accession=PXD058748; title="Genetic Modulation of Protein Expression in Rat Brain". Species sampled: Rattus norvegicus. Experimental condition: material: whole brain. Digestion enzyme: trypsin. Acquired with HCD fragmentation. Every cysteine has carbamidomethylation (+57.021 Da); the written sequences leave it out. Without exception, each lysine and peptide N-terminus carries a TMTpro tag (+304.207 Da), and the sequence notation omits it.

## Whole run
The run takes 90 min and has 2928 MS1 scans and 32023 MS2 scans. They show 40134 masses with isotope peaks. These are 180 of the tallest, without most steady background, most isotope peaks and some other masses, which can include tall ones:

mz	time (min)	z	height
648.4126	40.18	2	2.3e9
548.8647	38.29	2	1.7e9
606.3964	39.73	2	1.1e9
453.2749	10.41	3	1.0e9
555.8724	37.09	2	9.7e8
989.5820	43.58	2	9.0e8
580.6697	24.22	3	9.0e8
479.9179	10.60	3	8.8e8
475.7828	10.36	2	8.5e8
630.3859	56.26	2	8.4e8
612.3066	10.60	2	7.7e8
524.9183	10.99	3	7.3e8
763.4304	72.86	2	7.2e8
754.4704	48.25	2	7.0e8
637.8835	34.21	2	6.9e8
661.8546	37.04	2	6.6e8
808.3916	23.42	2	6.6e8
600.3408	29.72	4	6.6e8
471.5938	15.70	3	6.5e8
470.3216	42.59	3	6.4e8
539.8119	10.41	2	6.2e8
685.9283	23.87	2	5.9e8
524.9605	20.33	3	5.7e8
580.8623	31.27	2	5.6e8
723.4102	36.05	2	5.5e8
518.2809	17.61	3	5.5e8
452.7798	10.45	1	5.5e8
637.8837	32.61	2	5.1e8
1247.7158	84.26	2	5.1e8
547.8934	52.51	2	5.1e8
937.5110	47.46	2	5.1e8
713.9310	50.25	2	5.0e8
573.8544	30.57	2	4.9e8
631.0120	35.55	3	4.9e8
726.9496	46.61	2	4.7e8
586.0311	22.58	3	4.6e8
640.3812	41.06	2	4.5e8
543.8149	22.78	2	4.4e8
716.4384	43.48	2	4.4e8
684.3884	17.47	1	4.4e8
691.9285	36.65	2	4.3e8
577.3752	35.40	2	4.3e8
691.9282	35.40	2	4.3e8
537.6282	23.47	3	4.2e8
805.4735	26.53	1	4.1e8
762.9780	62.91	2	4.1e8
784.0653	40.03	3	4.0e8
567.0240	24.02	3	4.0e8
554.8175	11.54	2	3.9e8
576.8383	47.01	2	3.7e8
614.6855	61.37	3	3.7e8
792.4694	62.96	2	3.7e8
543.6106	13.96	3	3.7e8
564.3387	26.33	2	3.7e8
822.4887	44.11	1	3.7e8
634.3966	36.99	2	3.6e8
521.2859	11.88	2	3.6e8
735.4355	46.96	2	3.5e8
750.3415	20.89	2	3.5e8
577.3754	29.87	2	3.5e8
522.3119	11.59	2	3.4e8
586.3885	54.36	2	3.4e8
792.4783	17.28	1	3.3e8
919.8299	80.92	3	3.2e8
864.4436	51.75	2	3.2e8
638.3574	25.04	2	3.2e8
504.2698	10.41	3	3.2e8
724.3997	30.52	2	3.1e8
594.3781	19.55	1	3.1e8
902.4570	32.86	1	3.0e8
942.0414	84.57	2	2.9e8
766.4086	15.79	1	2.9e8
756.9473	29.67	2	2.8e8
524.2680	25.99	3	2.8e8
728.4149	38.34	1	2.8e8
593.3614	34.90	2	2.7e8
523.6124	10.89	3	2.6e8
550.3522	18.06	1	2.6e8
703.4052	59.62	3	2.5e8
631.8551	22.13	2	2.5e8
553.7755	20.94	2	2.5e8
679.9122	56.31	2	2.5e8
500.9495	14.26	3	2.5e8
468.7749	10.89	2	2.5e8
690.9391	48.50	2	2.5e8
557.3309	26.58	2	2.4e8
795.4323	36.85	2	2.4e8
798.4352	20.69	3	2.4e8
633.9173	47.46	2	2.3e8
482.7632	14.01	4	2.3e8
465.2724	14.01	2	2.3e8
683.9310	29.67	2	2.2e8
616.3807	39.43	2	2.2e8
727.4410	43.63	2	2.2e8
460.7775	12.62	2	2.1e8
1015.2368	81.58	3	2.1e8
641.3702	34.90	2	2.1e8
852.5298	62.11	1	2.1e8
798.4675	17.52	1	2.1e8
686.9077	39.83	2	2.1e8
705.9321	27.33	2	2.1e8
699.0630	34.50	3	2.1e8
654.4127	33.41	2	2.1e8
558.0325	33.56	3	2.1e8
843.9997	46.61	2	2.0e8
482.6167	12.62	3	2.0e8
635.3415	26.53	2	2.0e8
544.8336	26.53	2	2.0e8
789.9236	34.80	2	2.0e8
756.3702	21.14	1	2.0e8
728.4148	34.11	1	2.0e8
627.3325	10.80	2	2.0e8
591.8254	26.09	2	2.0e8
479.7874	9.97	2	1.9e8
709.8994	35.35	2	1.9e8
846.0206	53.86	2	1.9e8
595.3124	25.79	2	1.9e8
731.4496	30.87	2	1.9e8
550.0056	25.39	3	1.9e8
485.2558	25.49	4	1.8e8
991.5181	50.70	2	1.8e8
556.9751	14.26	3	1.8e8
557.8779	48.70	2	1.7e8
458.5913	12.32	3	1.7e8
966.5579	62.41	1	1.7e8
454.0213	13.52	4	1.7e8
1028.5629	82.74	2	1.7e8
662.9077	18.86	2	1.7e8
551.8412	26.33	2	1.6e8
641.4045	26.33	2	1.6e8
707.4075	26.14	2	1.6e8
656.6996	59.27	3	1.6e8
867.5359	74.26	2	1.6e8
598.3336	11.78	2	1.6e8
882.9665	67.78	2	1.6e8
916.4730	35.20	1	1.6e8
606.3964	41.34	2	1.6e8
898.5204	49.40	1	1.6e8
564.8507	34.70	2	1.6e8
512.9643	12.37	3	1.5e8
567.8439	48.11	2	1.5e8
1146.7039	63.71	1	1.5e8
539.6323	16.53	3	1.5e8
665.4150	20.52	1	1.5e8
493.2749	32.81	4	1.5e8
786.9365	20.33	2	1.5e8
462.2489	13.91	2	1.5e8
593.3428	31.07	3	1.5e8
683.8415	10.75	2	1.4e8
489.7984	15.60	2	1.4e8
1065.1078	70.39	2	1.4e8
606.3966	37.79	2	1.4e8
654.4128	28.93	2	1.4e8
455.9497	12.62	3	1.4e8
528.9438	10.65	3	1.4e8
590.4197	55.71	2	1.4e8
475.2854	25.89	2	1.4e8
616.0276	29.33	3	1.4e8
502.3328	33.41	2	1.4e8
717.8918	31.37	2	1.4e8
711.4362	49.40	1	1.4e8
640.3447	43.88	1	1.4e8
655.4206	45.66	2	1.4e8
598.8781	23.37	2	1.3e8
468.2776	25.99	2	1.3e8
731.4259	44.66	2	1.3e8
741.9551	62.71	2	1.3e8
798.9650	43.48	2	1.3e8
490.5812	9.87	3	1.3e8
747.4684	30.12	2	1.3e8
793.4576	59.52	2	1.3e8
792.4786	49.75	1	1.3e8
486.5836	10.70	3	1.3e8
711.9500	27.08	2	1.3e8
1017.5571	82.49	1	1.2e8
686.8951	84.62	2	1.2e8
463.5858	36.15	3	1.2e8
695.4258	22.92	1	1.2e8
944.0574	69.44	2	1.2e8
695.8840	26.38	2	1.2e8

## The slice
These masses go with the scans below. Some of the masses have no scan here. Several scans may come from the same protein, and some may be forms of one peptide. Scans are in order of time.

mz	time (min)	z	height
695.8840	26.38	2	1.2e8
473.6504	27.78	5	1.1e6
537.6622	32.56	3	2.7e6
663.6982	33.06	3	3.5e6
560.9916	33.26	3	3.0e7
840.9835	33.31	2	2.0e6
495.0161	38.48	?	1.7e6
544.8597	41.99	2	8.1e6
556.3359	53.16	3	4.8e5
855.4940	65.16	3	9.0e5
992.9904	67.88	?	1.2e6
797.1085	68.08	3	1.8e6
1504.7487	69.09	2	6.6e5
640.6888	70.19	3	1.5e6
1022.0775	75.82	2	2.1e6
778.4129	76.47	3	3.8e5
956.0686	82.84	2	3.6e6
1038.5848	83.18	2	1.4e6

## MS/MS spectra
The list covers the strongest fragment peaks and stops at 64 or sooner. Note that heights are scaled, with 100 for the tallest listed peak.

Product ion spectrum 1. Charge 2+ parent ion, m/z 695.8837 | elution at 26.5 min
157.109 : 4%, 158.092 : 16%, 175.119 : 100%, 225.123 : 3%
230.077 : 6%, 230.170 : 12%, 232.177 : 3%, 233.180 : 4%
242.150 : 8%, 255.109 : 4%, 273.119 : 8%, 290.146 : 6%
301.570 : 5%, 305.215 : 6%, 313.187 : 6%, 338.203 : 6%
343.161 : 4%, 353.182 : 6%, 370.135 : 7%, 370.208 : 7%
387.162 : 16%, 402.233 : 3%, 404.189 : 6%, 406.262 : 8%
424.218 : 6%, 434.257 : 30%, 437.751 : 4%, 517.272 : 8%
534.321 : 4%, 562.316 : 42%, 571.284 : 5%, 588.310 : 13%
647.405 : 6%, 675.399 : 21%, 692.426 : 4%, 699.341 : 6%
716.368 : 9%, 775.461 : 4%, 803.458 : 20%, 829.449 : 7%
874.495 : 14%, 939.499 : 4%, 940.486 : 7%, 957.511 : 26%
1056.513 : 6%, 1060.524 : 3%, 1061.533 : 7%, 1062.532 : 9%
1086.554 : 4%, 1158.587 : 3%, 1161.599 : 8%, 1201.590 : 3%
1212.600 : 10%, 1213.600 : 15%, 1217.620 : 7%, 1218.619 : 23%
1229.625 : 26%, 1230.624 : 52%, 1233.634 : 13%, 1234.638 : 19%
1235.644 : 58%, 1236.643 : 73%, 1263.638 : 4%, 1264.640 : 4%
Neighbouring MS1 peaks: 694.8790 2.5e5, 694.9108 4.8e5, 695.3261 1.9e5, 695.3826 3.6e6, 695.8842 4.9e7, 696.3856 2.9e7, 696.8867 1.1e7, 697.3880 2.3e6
Putative peptide: EQLQALNDR
Certainty: high
Next best: nothing close
Source protein: Neurofilament heavy polypeptide (Nefh, P16884)
Annotation: 157.11: y1-H2O, 158.09: y1-NH3, 175.12: y1, 230.08: internal ND, 242.15: internal QL, 273.12: y2-NH3, 290.15: y2, 305.22: tag ion, 313.19: internal LQA, 343.16: internal LND, 370.21: internal QLQ, 387.16: y3-NH3, 404.19: y3, 406.26: a1, 434.26: b1, 517.27: y4, 534.32: a2, 562.32: b2, 571.28: y5-NH3, 588.31: y5, 647.41: a3, 675.40: b3, 699.34: y6-NH3, 716.37: y6, 775.46: a4, 803.46: b4, 829.45: y7, 874.50: b5, 939.50: y8-H2O, 940.49: y8-NH3, 957.51: y8

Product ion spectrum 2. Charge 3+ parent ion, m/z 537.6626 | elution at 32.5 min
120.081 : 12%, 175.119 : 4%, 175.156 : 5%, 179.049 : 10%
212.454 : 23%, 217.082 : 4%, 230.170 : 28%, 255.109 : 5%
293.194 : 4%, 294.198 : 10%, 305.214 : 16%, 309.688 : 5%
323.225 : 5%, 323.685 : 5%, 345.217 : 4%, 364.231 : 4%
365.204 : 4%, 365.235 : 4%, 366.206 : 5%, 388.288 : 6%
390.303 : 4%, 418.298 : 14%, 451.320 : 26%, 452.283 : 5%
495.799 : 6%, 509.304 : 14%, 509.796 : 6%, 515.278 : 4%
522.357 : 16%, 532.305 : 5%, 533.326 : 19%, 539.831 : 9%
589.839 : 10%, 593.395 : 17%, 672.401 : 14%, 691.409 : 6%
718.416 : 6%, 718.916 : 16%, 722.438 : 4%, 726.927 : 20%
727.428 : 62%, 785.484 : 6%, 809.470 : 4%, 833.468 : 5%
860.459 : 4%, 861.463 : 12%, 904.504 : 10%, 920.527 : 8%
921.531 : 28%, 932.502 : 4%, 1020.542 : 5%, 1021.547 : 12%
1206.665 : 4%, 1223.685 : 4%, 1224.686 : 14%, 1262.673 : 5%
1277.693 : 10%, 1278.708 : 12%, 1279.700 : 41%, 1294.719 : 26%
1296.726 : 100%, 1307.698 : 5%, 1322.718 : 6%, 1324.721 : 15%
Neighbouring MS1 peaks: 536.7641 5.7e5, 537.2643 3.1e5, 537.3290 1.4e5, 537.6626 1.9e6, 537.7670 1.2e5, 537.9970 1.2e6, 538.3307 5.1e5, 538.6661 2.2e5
Putative peptide: LDRLSEAAK
Certainty: high
Next best: nothing close
Source protein: Neurofilament heavy polypeptide (Nefh, P16884)
Annotation: 305.21: tag ion, 345.22: b3^2, 390.30: a1, 418.30: b1, 451.32: y1, 509.80: b6^2, 522.36: y2, 533.33: b2, 539.83: y7^2, 593.40: y3, 672.40: b3-NH3, 722.44: y4, 785.48: b4-NH3, 809.47: y5

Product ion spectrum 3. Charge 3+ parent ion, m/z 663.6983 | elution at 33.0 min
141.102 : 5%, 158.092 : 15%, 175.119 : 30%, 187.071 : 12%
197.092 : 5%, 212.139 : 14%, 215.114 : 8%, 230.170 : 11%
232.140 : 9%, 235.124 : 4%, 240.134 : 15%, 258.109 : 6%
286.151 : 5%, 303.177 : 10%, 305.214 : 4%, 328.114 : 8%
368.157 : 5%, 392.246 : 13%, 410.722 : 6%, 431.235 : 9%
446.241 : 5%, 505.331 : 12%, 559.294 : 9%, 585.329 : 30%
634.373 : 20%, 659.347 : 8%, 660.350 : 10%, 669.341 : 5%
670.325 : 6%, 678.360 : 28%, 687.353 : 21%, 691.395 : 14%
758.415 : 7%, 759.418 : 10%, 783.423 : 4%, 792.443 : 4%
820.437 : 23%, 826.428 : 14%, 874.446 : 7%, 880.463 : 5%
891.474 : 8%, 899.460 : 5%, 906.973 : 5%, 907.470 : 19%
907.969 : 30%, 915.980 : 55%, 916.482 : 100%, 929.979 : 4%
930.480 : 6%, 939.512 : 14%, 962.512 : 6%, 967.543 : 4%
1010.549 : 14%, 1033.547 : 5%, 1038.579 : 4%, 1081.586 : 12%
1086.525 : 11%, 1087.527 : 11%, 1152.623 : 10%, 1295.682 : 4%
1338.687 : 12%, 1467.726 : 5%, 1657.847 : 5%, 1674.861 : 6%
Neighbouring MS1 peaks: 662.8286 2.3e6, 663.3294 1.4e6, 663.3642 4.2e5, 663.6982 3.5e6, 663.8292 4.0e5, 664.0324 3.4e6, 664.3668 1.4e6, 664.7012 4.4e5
Putative peptide: SLEGEAAALRQQQAGR
Certainty: high
Next best: nothing close
Source protein: a variant or close relative of Neurofilament heavy polypeptide (Nefh, P16884)
Annotation: 158.09: y1-NH3, 175.12: y1, 187.07: internal EG, 215.11: y2-NH3, 232.14: y2, 258.11: internal GEA, 286.15: y3-NH3, 303.18: y3, 305.21: tag ion, 392.25: b1, 431.24: y4, 505.33: b2, 559.29: y5, 585.33: y11^2, 634.37: b3, 670.33: y6-NH3, 678.36: y13^2, 687.35: y6, 691.40: b4, 792.44: a5, 820.44: b5, 826.43: y7-NH3, 891.47: b6, 939.51: y8-NH3, 962.51: b7, 1010.55: y9-NH3, 1033.55: b8, 1081.59: y10-NH3, 1152.62: y11-NH3, 1338.69: y13-NH3, 1467.73: y14-NH3

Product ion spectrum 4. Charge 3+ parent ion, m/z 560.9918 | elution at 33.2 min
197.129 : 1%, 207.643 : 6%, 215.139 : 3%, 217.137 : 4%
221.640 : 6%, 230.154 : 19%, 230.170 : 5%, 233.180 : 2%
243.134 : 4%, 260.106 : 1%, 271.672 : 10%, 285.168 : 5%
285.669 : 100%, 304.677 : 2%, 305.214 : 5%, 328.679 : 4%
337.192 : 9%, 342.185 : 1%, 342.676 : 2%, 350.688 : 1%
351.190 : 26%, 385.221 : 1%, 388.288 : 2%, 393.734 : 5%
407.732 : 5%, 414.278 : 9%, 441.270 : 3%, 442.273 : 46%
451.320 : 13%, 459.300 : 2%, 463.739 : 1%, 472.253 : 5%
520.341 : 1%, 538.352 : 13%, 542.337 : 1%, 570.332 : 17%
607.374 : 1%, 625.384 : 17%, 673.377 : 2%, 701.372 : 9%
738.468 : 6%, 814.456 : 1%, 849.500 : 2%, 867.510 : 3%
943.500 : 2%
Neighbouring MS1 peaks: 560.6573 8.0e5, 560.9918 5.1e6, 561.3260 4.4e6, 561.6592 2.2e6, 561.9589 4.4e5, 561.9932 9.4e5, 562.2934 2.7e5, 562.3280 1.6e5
Putative peptide: HQMLEMRK
Certainty: fairly high
Next best: nothing close
Source protein: Protein MCM10 homolog (Mcm10, D3Z8C4)
Annotation: 215.14: internal LE-CO, 221.64: b1^2, 243.13: internal LE, 260.11: internal QM, 285.67: b2^2, 305.21: tag ion, 342.19: b3-H2O^2, 342.68: b3-NH3^2, 351.19: b3^2, 407.73: b4^2, 414.28: a1, 442.27: b1, 451.32: y1, 463.74: b5-NH3^2, 472.25: b5^2, 542.34: a2, 570.33: b2, 673.38: a3, 701.37: b3, 738.47: y3, 814.46: b4, 849.50: y4-H2O, 867.51: y4, 943.50: b5

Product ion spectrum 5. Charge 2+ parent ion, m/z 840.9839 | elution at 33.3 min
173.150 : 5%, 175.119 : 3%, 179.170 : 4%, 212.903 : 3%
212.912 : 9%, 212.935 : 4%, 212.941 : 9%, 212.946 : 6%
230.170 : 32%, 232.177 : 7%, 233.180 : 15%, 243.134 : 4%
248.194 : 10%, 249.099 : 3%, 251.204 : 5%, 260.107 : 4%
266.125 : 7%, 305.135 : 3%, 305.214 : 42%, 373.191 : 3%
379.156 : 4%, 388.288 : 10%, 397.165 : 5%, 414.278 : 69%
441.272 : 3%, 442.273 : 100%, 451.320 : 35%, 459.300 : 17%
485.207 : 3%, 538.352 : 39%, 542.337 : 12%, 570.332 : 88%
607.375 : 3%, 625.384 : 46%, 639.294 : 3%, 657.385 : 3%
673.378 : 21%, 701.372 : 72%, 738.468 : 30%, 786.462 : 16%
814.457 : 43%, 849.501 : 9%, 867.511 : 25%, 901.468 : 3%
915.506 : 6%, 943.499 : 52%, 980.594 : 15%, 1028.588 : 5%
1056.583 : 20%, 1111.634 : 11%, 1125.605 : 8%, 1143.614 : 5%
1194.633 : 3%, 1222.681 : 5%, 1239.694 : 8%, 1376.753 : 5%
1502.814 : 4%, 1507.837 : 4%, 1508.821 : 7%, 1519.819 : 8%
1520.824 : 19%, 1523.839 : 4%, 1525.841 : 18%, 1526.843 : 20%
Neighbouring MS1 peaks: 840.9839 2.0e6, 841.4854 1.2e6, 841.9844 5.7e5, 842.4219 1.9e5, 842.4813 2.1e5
The same neutral mass as scan 4, at another charge and at about the same time. Recurring here: that scan's b1, b2, b3, b4, b5, y1, y3 and y4.
Putative peptide: HQMLEMRK
Certainty: high
Next best: nothing close
Source protein: Protein MCM10 homolog (Mcm10, D3Z8C4)
Annotation: 243.13: internal LE, 260.11: internal QM, 305.21: tag ion, 373.19: internal QML, 414.28: a1, 442.27: b1, 451.32: y1, 542.34: a2, 570.33: b2, 673.38: a3, 701.37: b3, 738.47: y3, 786.46: a4, 814.46: b4, 849.50: y4-H2O, 867.51: y4, 915.51: a5, 943.50: b5, 980.59: y5, 1111.63: y6, 1239.69: y7

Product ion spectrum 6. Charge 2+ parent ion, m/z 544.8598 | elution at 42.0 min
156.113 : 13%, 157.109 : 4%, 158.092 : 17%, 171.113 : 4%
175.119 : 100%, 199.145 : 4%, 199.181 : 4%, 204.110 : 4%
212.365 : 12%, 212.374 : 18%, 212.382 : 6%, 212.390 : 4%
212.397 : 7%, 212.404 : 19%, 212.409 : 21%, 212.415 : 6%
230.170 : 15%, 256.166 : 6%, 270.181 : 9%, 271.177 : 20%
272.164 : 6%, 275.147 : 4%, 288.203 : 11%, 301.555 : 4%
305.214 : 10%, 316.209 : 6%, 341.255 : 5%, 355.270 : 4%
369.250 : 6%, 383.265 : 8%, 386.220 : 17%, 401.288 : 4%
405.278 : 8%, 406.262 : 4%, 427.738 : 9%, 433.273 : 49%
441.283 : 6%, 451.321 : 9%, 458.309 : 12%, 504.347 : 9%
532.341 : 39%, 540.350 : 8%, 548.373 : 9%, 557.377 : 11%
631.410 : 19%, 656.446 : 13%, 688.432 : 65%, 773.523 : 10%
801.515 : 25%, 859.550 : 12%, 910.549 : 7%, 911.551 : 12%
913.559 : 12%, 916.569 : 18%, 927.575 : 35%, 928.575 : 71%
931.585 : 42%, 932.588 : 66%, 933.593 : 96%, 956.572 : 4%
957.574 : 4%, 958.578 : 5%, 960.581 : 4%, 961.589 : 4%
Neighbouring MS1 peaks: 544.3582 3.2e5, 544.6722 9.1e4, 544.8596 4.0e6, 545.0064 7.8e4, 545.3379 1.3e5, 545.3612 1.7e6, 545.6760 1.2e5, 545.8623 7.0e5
Putative peptide: QVVGLIR
Certainty: high
Next best: nothing close
Source protein: SH3 and multiple ankyrin repeat domains protein 3 (Shank3, Q9JLU4)
Annotation: 157.11: y1-H2O, 158.09: y1-NH3, 175.12: y1, 256.17: internal VVG, 270.18: internal VGL, 271.18: y2-NH3, 288.20: y2, 305.21: tag ion, 369.25: internal VVGL, 383.27: internal VGLI, 401.29: y3, 405.28: a1, 433.27: b1, 441.28: y4-NH3, 458.31: y4, 504.35: a2, 532.34: b2, 540.35: y5-NH3, 557.38: y5, 631.41: b3, 656.45: y6, 688.43: b4, 773.52: a5, 801.52: b5

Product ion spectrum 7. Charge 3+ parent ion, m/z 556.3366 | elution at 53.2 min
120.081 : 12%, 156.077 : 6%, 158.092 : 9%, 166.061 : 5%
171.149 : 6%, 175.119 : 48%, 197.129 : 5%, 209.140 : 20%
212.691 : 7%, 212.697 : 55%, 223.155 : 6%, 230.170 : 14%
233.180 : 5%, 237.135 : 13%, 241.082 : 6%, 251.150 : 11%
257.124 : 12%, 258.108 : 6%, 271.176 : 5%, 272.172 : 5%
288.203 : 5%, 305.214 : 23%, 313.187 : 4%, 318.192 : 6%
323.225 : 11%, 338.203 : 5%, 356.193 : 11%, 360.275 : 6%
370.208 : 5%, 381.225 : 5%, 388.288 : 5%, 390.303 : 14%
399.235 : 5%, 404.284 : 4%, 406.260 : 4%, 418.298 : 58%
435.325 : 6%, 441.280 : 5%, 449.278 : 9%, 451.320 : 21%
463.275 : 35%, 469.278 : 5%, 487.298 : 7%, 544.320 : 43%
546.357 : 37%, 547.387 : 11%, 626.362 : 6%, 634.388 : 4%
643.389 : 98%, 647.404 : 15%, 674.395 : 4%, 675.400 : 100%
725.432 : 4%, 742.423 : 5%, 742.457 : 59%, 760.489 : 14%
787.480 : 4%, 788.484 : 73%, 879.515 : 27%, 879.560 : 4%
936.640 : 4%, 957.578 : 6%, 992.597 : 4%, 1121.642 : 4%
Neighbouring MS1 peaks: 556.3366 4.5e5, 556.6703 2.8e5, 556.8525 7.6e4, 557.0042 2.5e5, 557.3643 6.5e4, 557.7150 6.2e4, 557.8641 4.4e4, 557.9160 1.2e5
Putative peptide: LQELHVVGAQLR
Certainty: high
Next best: nothing close
Source protein: Leucine rich repeat and Ig domain containing 2 (Lingo2, M0R752)
Annotation: 158.09: y1-NH3, 175.12: y1, 209.14: internal HV-CO, 223.16: internal LH-CO, 237.14: internal HV, 251.15: internal LH, 257.12: internal GAQ, 258.11: internal QE, 271.18: y2-NH3, 288.20: y2, 305.21: tag ion, 313.19: internal AQL, 356.19: internal VGAQ, 370.21: internal GAQL, 390.30: a1, 399.24: y3-NH3, 418.30: b1, 463.28: b5^2, 487.30: y4, 544.32: y5, 546.36: b2, 643.39: y6, 647.40: a3, 675.40: b3, 725.43: y7-NH3, 742.46: y7, 760.49: a4, 788.48: b4, 879.52: y8, 992.60: y9, 1121.64: y10

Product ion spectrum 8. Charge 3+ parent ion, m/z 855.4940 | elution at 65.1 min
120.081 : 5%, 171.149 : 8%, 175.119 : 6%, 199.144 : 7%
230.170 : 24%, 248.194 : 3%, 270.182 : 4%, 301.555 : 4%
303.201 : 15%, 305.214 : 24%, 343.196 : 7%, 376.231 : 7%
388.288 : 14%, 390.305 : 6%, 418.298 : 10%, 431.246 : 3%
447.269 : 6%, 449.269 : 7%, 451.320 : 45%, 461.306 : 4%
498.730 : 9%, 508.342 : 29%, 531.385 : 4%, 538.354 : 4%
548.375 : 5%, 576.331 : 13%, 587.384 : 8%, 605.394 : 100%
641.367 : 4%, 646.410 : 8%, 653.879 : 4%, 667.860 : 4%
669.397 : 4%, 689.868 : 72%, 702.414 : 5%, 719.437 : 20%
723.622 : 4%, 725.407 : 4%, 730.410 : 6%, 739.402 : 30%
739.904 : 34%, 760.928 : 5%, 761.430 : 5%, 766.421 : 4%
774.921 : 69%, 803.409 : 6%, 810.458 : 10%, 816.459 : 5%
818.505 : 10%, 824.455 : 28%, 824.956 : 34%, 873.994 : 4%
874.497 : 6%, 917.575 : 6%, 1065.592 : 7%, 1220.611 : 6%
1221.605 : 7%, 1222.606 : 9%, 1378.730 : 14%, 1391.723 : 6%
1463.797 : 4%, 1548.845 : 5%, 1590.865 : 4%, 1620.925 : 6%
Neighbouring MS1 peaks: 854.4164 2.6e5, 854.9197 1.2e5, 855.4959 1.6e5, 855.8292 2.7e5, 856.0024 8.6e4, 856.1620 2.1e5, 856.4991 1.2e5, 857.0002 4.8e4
Putative peptide: GVDRTPYLGDVAVVVNPGK
Certainty: high
Next best: nothing close
Source protein: Dihydropyrimidinase-related protein 5 (Dpysl5, Q9JHU0)
Annotation: 171.15: internal VV-CO, 199.14: internal VV, 270.18: internal VAV, 303.20: y3^2, 305.21: tag ion, 451.32: y1, 461.31: b2, 508.34: y2, 576.33: b3, 587.38: y3-H2O, 605.39: y3, 689.87: b10^2, 702.41: y4-NH3, 719.44: y4, 739.40: b11^2, 739.90: b11^2 13C, 774.92: b12^2, 816.46: b5-NH3, 818.51: y5, 824.46: b13^2, 824.96: b13^2 13C, 873.99: b14^2, 874.50: b14^2 13C, 917.58: y6, 1378.73: b10, 1548.85: b12

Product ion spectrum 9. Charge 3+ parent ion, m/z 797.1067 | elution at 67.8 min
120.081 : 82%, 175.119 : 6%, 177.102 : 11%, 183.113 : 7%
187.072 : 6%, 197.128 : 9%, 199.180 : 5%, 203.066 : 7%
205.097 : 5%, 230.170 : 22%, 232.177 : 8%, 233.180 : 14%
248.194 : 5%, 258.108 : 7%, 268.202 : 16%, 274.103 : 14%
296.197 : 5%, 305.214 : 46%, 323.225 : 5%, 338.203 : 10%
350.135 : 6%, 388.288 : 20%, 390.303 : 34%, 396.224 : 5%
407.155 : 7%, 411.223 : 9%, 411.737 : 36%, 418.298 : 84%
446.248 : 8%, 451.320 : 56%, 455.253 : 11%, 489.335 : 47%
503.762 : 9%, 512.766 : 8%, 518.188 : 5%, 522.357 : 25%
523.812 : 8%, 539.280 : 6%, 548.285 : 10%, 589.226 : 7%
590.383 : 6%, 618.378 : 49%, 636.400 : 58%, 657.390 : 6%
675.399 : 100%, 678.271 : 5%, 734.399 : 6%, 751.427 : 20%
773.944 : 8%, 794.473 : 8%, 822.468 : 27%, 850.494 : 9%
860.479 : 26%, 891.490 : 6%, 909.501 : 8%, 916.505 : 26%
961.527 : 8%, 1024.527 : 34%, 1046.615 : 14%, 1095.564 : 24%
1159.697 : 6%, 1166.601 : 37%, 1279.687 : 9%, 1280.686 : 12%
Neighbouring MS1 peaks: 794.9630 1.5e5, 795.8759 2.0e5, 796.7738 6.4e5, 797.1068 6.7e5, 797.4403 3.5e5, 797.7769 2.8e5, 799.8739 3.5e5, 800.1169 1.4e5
Putative peptide: IAEGFSDAALIM(+15.99)VDNAK
Certainty: fairly high
Next best: nothing close
Source protein: ER membrane protein complex subunit 8 (Emc8, Q5FVL2)
Annotation: 120.08: Imm-F, 177.10: internal GF-CO, 187.07: internal EG, 203.07: internal SD, 205.10: internal GF, 258.11: internal AEG, 274.10: internal SDA, 305.21: tag ion, 350.14: internal FSD, 390.30: a1, 407.16: internal GFSD, 418.30: b1, 451.32: y1, 489.34: b2, 522.36: y2, 590.38: a3, 618.38: b3, 636.40: y3, 657.39: b4-H2O, 675.40: b4, 734.40: y4-NH3, 751.43: y4, 794.47: a5, 822.47: b5, 850.49: y5, 891.49: b6-H2O, 909.50: b6, 1024.53: b7, 1046.62: y7-CH4SO, 1095.56: b8, 1159.70: y8-CH4SO, 1166.60: b9, 1279.69: b10, 1280.69: b10 13C

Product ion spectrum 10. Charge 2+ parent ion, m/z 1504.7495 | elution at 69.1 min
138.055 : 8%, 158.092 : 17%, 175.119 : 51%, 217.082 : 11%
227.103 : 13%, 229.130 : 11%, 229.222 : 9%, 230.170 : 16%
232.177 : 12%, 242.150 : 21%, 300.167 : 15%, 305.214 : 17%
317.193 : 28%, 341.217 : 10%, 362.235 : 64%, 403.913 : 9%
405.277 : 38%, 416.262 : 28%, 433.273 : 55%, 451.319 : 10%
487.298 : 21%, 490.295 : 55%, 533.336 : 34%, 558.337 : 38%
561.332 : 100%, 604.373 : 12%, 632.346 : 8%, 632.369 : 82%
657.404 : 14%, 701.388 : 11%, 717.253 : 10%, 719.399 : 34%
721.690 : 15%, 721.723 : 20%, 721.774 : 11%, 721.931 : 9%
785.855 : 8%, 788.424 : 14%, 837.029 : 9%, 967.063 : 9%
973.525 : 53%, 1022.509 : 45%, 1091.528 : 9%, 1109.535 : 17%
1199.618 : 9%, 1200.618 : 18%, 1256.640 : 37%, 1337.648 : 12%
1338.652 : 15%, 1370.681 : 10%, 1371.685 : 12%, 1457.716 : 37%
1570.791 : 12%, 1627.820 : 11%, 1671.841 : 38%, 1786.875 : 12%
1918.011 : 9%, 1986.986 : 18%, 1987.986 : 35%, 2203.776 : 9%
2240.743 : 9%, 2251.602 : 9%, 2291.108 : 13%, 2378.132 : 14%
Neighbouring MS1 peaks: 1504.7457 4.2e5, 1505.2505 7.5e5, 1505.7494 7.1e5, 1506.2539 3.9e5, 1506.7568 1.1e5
Putative peptide: GAGAASSTDSLDTLSNGPEGCVVAAVAAR
Certainty: high
Next best: nothing close
Source protein: a variant or close relative of Neurofilament heavy polypeptide (Nefh, P16884)
Annotation: 158.09: y1-NH3, 175.12: y1, 217.08: internal TD, 227.10: internal PE, 229.13: y2-NH3, 242.15: internal VAA, 300.17: y3-NH3, 305.21: tag ion, 317.19: y3, 341.22: internal VVAA, 362.24: b1, 405.28: a2, 416.26: y4, 433.27: b2, 487.30: y5, 490.30: b3, 533.34: a4, 558.34: y6, 561.33: b4, 604.37: a5, 632.37: b5, 657.40: y7, 701.39: b6-H2O, 719.40: b6, 788.42: b7-H2O, 973.53: y10, 1022.51: b9, 1091.53: b10-H2O, 1109.54: b10, 1199.62: y12, 1256.64: y13, 1337.65: b12, 1338.65: b12 13C, 1370.68: y14, 1371.69: y14 13C, 1457.72: y15, 1570.79: y16, 1671.84: y17, 1786.88: y18, 1986.99: y20, 1987.99: y20 13C

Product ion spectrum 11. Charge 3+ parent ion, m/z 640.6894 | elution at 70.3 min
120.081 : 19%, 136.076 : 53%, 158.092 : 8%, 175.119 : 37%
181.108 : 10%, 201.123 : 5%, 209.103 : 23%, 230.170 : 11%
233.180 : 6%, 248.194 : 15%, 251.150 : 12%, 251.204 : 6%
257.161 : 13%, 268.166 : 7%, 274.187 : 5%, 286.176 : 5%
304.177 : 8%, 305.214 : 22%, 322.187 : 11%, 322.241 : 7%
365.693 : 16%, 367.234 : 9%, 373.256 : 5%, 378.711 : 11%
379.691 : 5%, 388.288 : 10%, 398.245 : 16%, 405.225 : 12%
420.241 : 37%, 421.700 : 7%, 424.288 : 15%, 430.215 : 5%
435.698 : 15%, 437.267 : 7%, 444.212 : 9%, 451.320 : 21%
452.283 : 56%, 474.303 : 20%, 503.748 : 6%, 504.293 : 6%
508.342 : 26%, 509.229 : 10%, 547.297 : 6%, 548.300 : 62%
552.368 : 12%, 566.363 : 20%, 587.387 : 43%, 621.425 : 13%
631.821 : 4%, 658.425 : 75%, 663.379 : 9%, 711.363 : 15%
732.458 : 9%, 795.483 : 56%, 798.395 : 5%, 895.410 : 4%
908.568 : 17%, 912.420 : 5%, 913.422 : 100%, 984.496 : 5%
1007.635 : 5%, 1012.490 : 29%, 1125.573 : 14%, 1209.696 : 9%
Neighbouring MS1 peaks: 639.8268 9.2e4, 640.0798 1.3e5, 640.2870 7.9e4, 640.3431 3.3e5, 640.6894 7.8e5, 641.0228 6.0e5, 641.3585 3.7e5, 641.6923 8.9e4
Putative peptide: DQYSDVLHALTVVR
Certainty: high
Next best: nothing close
Source protein: TBC1 domain family member 7 (Tbc1d7, A0ABK0M1L8)
Annotation: 136.08: Imm-Y, 158.09: y1-NH3, 175.12: y1, 181.11: internal HA-CO, 201.12: internal TV, 209.10: internal HA, 251.15: internal LH, 257.16: y2-NH3, 268.17: internal ALT-H2O, 274.19: y2, 286.18: internal ALT, 305.21: tag ion, 322.19: internal LHA, 373.26: y3, 398.25: y7^2, 420.24: b1, 474.30: y4, 548.30: b2, 587.39: y5, 631.82: b8^2, 658.43: y6, 711.36: b3, 795.48: y7, 798.40: b4, 895.41: b5-H2O, 908.57: y8, 913.42: b5, 984.50: a6, 1007.64: y9, 1012.49: b6, 1125.57: b7, 1209.70: y11

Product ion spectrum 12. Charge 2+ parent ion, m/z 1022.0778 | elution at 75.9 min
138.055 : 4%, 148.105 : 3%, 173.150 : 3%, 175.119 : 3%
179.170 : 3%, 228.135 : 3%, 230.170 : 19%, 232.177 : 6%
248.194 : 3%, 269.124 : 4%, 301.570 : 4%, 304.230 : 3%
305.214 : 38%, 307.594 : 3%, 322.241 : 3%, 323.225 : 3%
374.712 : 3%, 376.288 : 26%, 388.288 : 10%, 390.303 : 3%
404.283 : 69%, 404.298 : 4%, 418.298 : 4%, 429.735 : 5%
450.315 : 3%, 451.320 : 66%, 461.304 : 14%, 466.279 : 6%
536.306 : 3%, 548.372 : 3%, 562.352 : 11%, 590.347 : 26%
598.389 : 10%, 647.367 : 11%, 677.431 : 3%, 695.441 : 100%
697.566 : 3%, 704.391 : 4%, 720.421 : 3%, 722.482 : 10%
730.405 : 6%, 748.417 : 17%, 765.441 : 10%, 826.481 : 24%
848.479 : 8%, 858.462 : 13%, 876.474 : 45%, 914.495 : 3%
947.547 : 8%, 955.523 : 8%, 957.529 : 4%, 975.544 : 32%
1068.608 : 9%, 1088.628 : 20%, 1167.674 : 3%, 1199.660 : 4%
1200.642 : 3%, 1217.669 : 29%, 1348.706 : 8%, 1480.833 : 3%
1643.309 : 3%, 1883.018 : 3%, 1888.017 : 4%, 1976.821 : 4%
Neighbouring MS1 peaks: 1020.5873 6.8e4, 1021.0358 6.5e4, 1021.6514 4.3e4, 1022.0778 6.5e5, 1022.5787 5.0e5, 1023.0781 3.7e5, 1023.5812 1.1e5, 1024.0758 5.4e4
Putative peptide: VGEGTQVLEMPFK
Certainty: high
Next best: nothing close
Source protein: Ac2-248 (Serpinc1, Q7TPI9)
Annotation: 228.14: internal QV, 305.21: tag ion, 376.29: a1, 404.28: b1, 451.32: y1, 461.30: b2, 562.35: a3, 590.35: b3, 598.39: y2, 647.37: b4, 677.43: y3-H2O, 695.44: y3, 720.42: a5, 730.41: b5-H2O, 748.42: b5, 826.48: y4, 848.48: a6, 858.46: b6-H2O, 876.47: b6, 947.55: a7, 955.52: y5, 957.53: b7-H2O, 975.54: b7, 1068.61: y6, 1088.63: b8, 1167.67: y7, 1199.66: b9-H2O, 1200.64: b9-NH3, 1217.67: b9, 1348.71: b10

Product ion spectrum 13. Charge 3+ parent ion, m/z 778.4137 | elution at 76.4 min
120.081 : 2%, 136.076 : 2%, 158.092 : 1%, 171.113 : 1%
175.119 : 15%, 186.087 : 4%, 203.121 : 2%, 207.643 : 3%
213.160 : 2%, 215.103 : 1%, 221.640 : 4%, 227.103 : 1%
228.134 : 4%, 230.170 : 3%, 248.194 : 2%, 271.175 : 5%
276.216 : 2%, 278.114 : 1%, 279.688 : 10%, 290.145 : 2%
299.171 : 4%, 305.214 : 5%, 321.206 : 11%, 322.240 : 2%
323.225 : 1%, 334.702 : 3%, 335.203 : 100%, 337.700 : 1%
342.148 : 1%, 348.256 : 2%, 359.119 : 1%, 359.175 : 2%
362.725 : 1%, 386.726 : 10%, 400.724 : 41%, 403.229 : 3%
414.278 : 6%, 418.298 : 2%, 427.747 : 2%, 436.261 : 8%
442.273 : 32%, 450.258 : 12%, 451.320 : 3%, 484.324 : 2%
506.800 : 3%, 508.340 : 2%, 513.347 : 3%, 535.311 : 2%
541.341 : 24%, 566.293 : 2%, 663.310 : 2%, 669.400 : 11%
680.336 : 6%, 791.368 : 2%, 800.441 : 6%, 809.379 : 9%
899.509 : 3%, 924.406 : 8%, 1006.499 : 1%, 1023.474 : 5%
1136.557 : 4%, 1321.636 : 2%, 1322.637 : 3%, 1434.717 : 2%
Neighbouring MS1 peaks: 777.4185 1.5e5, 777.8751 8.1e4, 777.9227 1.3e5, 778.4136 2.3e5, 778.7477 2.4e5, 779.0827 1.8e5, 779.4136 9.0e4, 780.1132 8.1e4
Putative peptide: HVQMVLGQLVDENYLDR
Certainty: high
Next best: nothing close
Source protein: E3 UFM1-protein ligase 1 (Ufl1, B2GV24)
Annotation: 136.08: Imm-Y, 158.09: y1-NH3, 171.11: internal LG, 175.12: y1, 186.09: internal GQ, 213.16: internal VL, 215.10: internal VD, 221.64: b1^2, 228.13: internal VQ, 271.18: b2^2, 278.11: internal NY, 290.15: y2, 299.17: internal LGQ, 305.21: tag ion, 335.20: b3^2, 359.12: internal DEN, 359.18: internal VQM, 400.72: b4^2, 403.23: y3, 414.28: a1, 442.27: b1, 450.26: b5^2, 506.80: b6^2, 513.35: a2, 535.31: b7^2, 541.34: b2, 566.29: y4, 663.31: y5-NH3, 669.40: b3, 680.34: y5, 791.37: y6-H2O, 800.44: b4, 809.38: y6, 899.51: b5, 924.41: y7, 1023.47: y8, 1136.56: y9, 1321.64: y11, 1322.64: y11 13C, 1434.72: y12

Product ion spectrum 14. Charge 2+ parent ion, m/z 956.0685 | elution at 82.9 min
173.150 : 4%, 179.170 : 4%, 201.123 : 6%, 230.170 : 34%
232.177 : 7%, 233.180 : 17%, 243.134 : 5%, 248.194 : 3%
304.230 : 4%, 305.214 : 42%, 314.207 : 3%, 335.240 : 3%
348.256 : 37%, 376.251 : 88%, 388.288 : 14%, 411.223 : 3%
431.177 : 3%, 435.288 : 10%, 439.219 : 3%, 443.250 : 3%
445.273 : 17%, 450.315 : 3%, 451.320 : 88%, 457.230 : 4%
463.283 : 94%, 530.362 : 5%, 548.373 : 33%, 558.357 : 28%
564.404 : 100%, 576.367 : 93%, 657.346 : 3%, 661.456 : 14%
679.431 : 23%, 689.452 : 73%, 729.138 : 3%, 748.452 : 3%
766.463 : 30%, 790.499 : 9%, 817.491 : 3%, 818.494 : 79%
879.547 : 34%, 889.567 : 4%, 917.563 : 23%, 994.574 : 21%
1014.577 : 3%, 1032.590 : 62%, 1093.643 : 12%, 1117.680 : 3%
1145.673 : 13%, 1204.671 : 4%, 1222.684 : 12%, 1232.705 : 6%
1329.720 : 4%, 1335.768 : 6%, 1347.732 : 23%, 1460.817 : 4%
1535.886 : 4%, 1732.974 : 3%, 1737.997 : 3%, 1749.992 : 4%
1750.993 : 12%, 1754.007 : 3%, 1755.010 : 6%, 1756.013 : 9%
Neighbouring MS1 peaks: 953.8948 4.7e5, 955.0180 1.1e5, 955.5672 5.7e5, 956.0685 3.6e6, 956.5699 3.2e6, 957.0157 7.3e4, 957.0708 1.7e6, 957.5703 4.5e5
Putative peptide: ASLIEVDLSDLK
Certainty: high
Next best: nothing close
Source protein: Calmodulin-regulated spectrin-associated protein 1 (Camsap1, D3Z8E6)
Annotation: 201.12: internal SL, 243.13: internal IE, 305.21: tag ion, 314.21: internal SLI, 348.26: a1, 376.25: b1, 431.18: internal DLSD, 435.29: a2, 443.25: internal SLIE, 445.27: b2-H2O, 451.32: y1, 457.23: internal IEVD, 463.28: b2, 548.37: a3, 558.36: b3-H2O, 564.40: y2, 576.37: b3, 661.46: a4, 679.43: y3, 689.45: b4, 748.45: y4-H2O, 766.46: y4, 790.50: a5, 818.49: b5, 879.55: y5, 889.57: a6, 917.56: b6, 994.57: y6, 1014.58: b7-H2O, 1032.59: b7, 1093.64: y7, 1117.68: a8, 1145.67: b8, 1204.67: y8-H2O, 1222.68: y8, 1232.71: b9, 1329.72: b10-H2O, 1335.77: y9, 1347.73: b10, 1460.82: b11, 1535.89: y11

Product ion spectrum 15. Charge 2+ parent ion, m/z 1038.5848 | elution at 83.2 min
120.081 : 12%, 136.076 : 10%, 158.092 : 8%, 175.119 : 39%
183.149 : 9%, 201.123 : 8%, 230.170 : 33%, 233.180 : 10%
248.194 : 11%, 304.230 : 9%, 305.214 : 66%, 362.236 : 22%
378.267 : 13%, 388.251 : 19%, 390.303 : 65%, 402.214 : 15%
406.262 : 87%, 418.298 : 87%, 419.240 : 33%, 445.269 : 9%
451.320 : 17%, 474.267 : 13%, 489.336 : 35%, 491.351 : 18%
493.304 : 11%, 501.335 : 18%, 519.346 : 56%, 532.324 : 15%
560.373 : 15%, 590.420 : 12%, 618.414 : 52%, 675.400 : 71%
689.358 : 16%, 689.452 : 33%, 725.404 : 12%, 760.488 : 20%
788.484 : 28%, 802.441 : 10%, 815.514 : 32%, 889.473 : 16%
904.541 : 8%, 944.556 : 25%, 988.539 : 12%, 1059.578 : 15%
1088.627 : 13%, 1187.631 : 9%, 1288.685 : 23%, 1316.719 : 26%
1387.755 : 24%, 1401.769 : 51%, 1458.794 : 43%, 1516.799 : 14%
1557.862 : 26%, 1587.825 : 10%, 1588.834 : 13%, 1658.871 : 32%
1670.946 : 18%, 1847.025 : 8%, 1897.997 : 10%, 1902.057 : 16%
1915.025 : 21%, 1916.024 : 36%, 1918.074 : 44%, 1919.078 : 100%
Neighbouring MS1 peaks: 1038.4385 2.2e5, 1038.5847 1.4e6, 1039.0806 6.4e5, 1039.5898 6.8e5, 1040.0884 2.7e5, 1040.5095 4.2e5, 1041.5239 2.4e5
Putative peptide: IAADITQAVSLSQGLER
Certainty: high
Next best: nothing close
Source protein: Lysosomal-trafficking regulator (Lyst, A0A8I6B436)
Annotation: 158.09: y1-NH3, 175.12: y1, 305.21: tag ion, 390.30: a1, 418.30: b1, 474.27: y4, 489.34: b2, 560.37: b3, 675.40: b4, 689.36: y6, 760.49: a5, 788.48: b5, 802.44: y7, 889.47: y8, 988.54: y9, 1059.58: y10, 1088.63: b8, 1187.63: y11, 1288.69: y12, 1401.77: y13, 1516.80: y14, 1587.83: y15, 1588.83: y15 13C, 1658.87: y16, 1902.06: b16

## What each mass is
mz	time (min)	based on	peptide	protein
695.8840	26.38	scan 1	EQLQALNDR	Nefh
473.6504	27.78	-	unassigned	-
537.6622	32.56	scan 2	LDRLSEAAK	Nefh
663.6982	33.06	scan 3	SLEGEAAALRQQQAGR	a variant or close relative of Nefh
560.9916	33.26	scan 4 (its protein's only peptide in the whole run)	HQMLEMRK	Mcm10 (rests on one peptide)
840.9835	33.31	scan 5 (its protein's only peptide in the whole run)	HQMLEMRK	Mcm10 (rests on one peptide)
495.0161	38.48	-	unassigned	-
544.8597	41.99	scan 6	QVVGLIR	Shank3
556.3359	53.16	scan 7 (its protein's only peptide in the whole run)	LQELHVVGAQLR	Lingo2 (rests on one peptide)
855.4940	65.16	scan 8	GVDRTPYLGDVAVVVNPGK	Dpysl5
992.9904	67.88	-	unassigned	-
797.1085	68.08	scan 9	IAEGFSDAALIM(+15.99)VDNAK	Emc8
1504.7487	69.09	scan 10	GAGAASSTDSLDTLSNGPEGCVVAAVAAR	a variant or close relative of Nefh
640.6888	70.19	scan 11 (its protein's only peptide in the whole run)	DQYSDVLHALTVVR	Tbc1d7 (rests on one peptide)
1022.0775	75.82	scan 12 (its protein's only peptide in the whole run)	VGEGTQVLEMPFK	Serpinc1 (rests on one peptide)
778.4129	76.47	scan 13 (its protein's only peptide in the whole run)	HVQMVLGQLVDENYLDR	Ufl1 (rests on one peptide)
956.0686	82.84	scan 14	ASLIEVDLSDLK	Camsap1
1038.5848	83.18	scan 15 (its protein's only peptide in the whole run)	IAADITQAVSLSQGLER	Lyst (rests on one peptide)

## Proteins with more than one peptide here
- Scans 1, 2, 3 and 10: 4 peptides of Neurofilament heavy polypeptide (Nefh, P16884) or of its close relatives.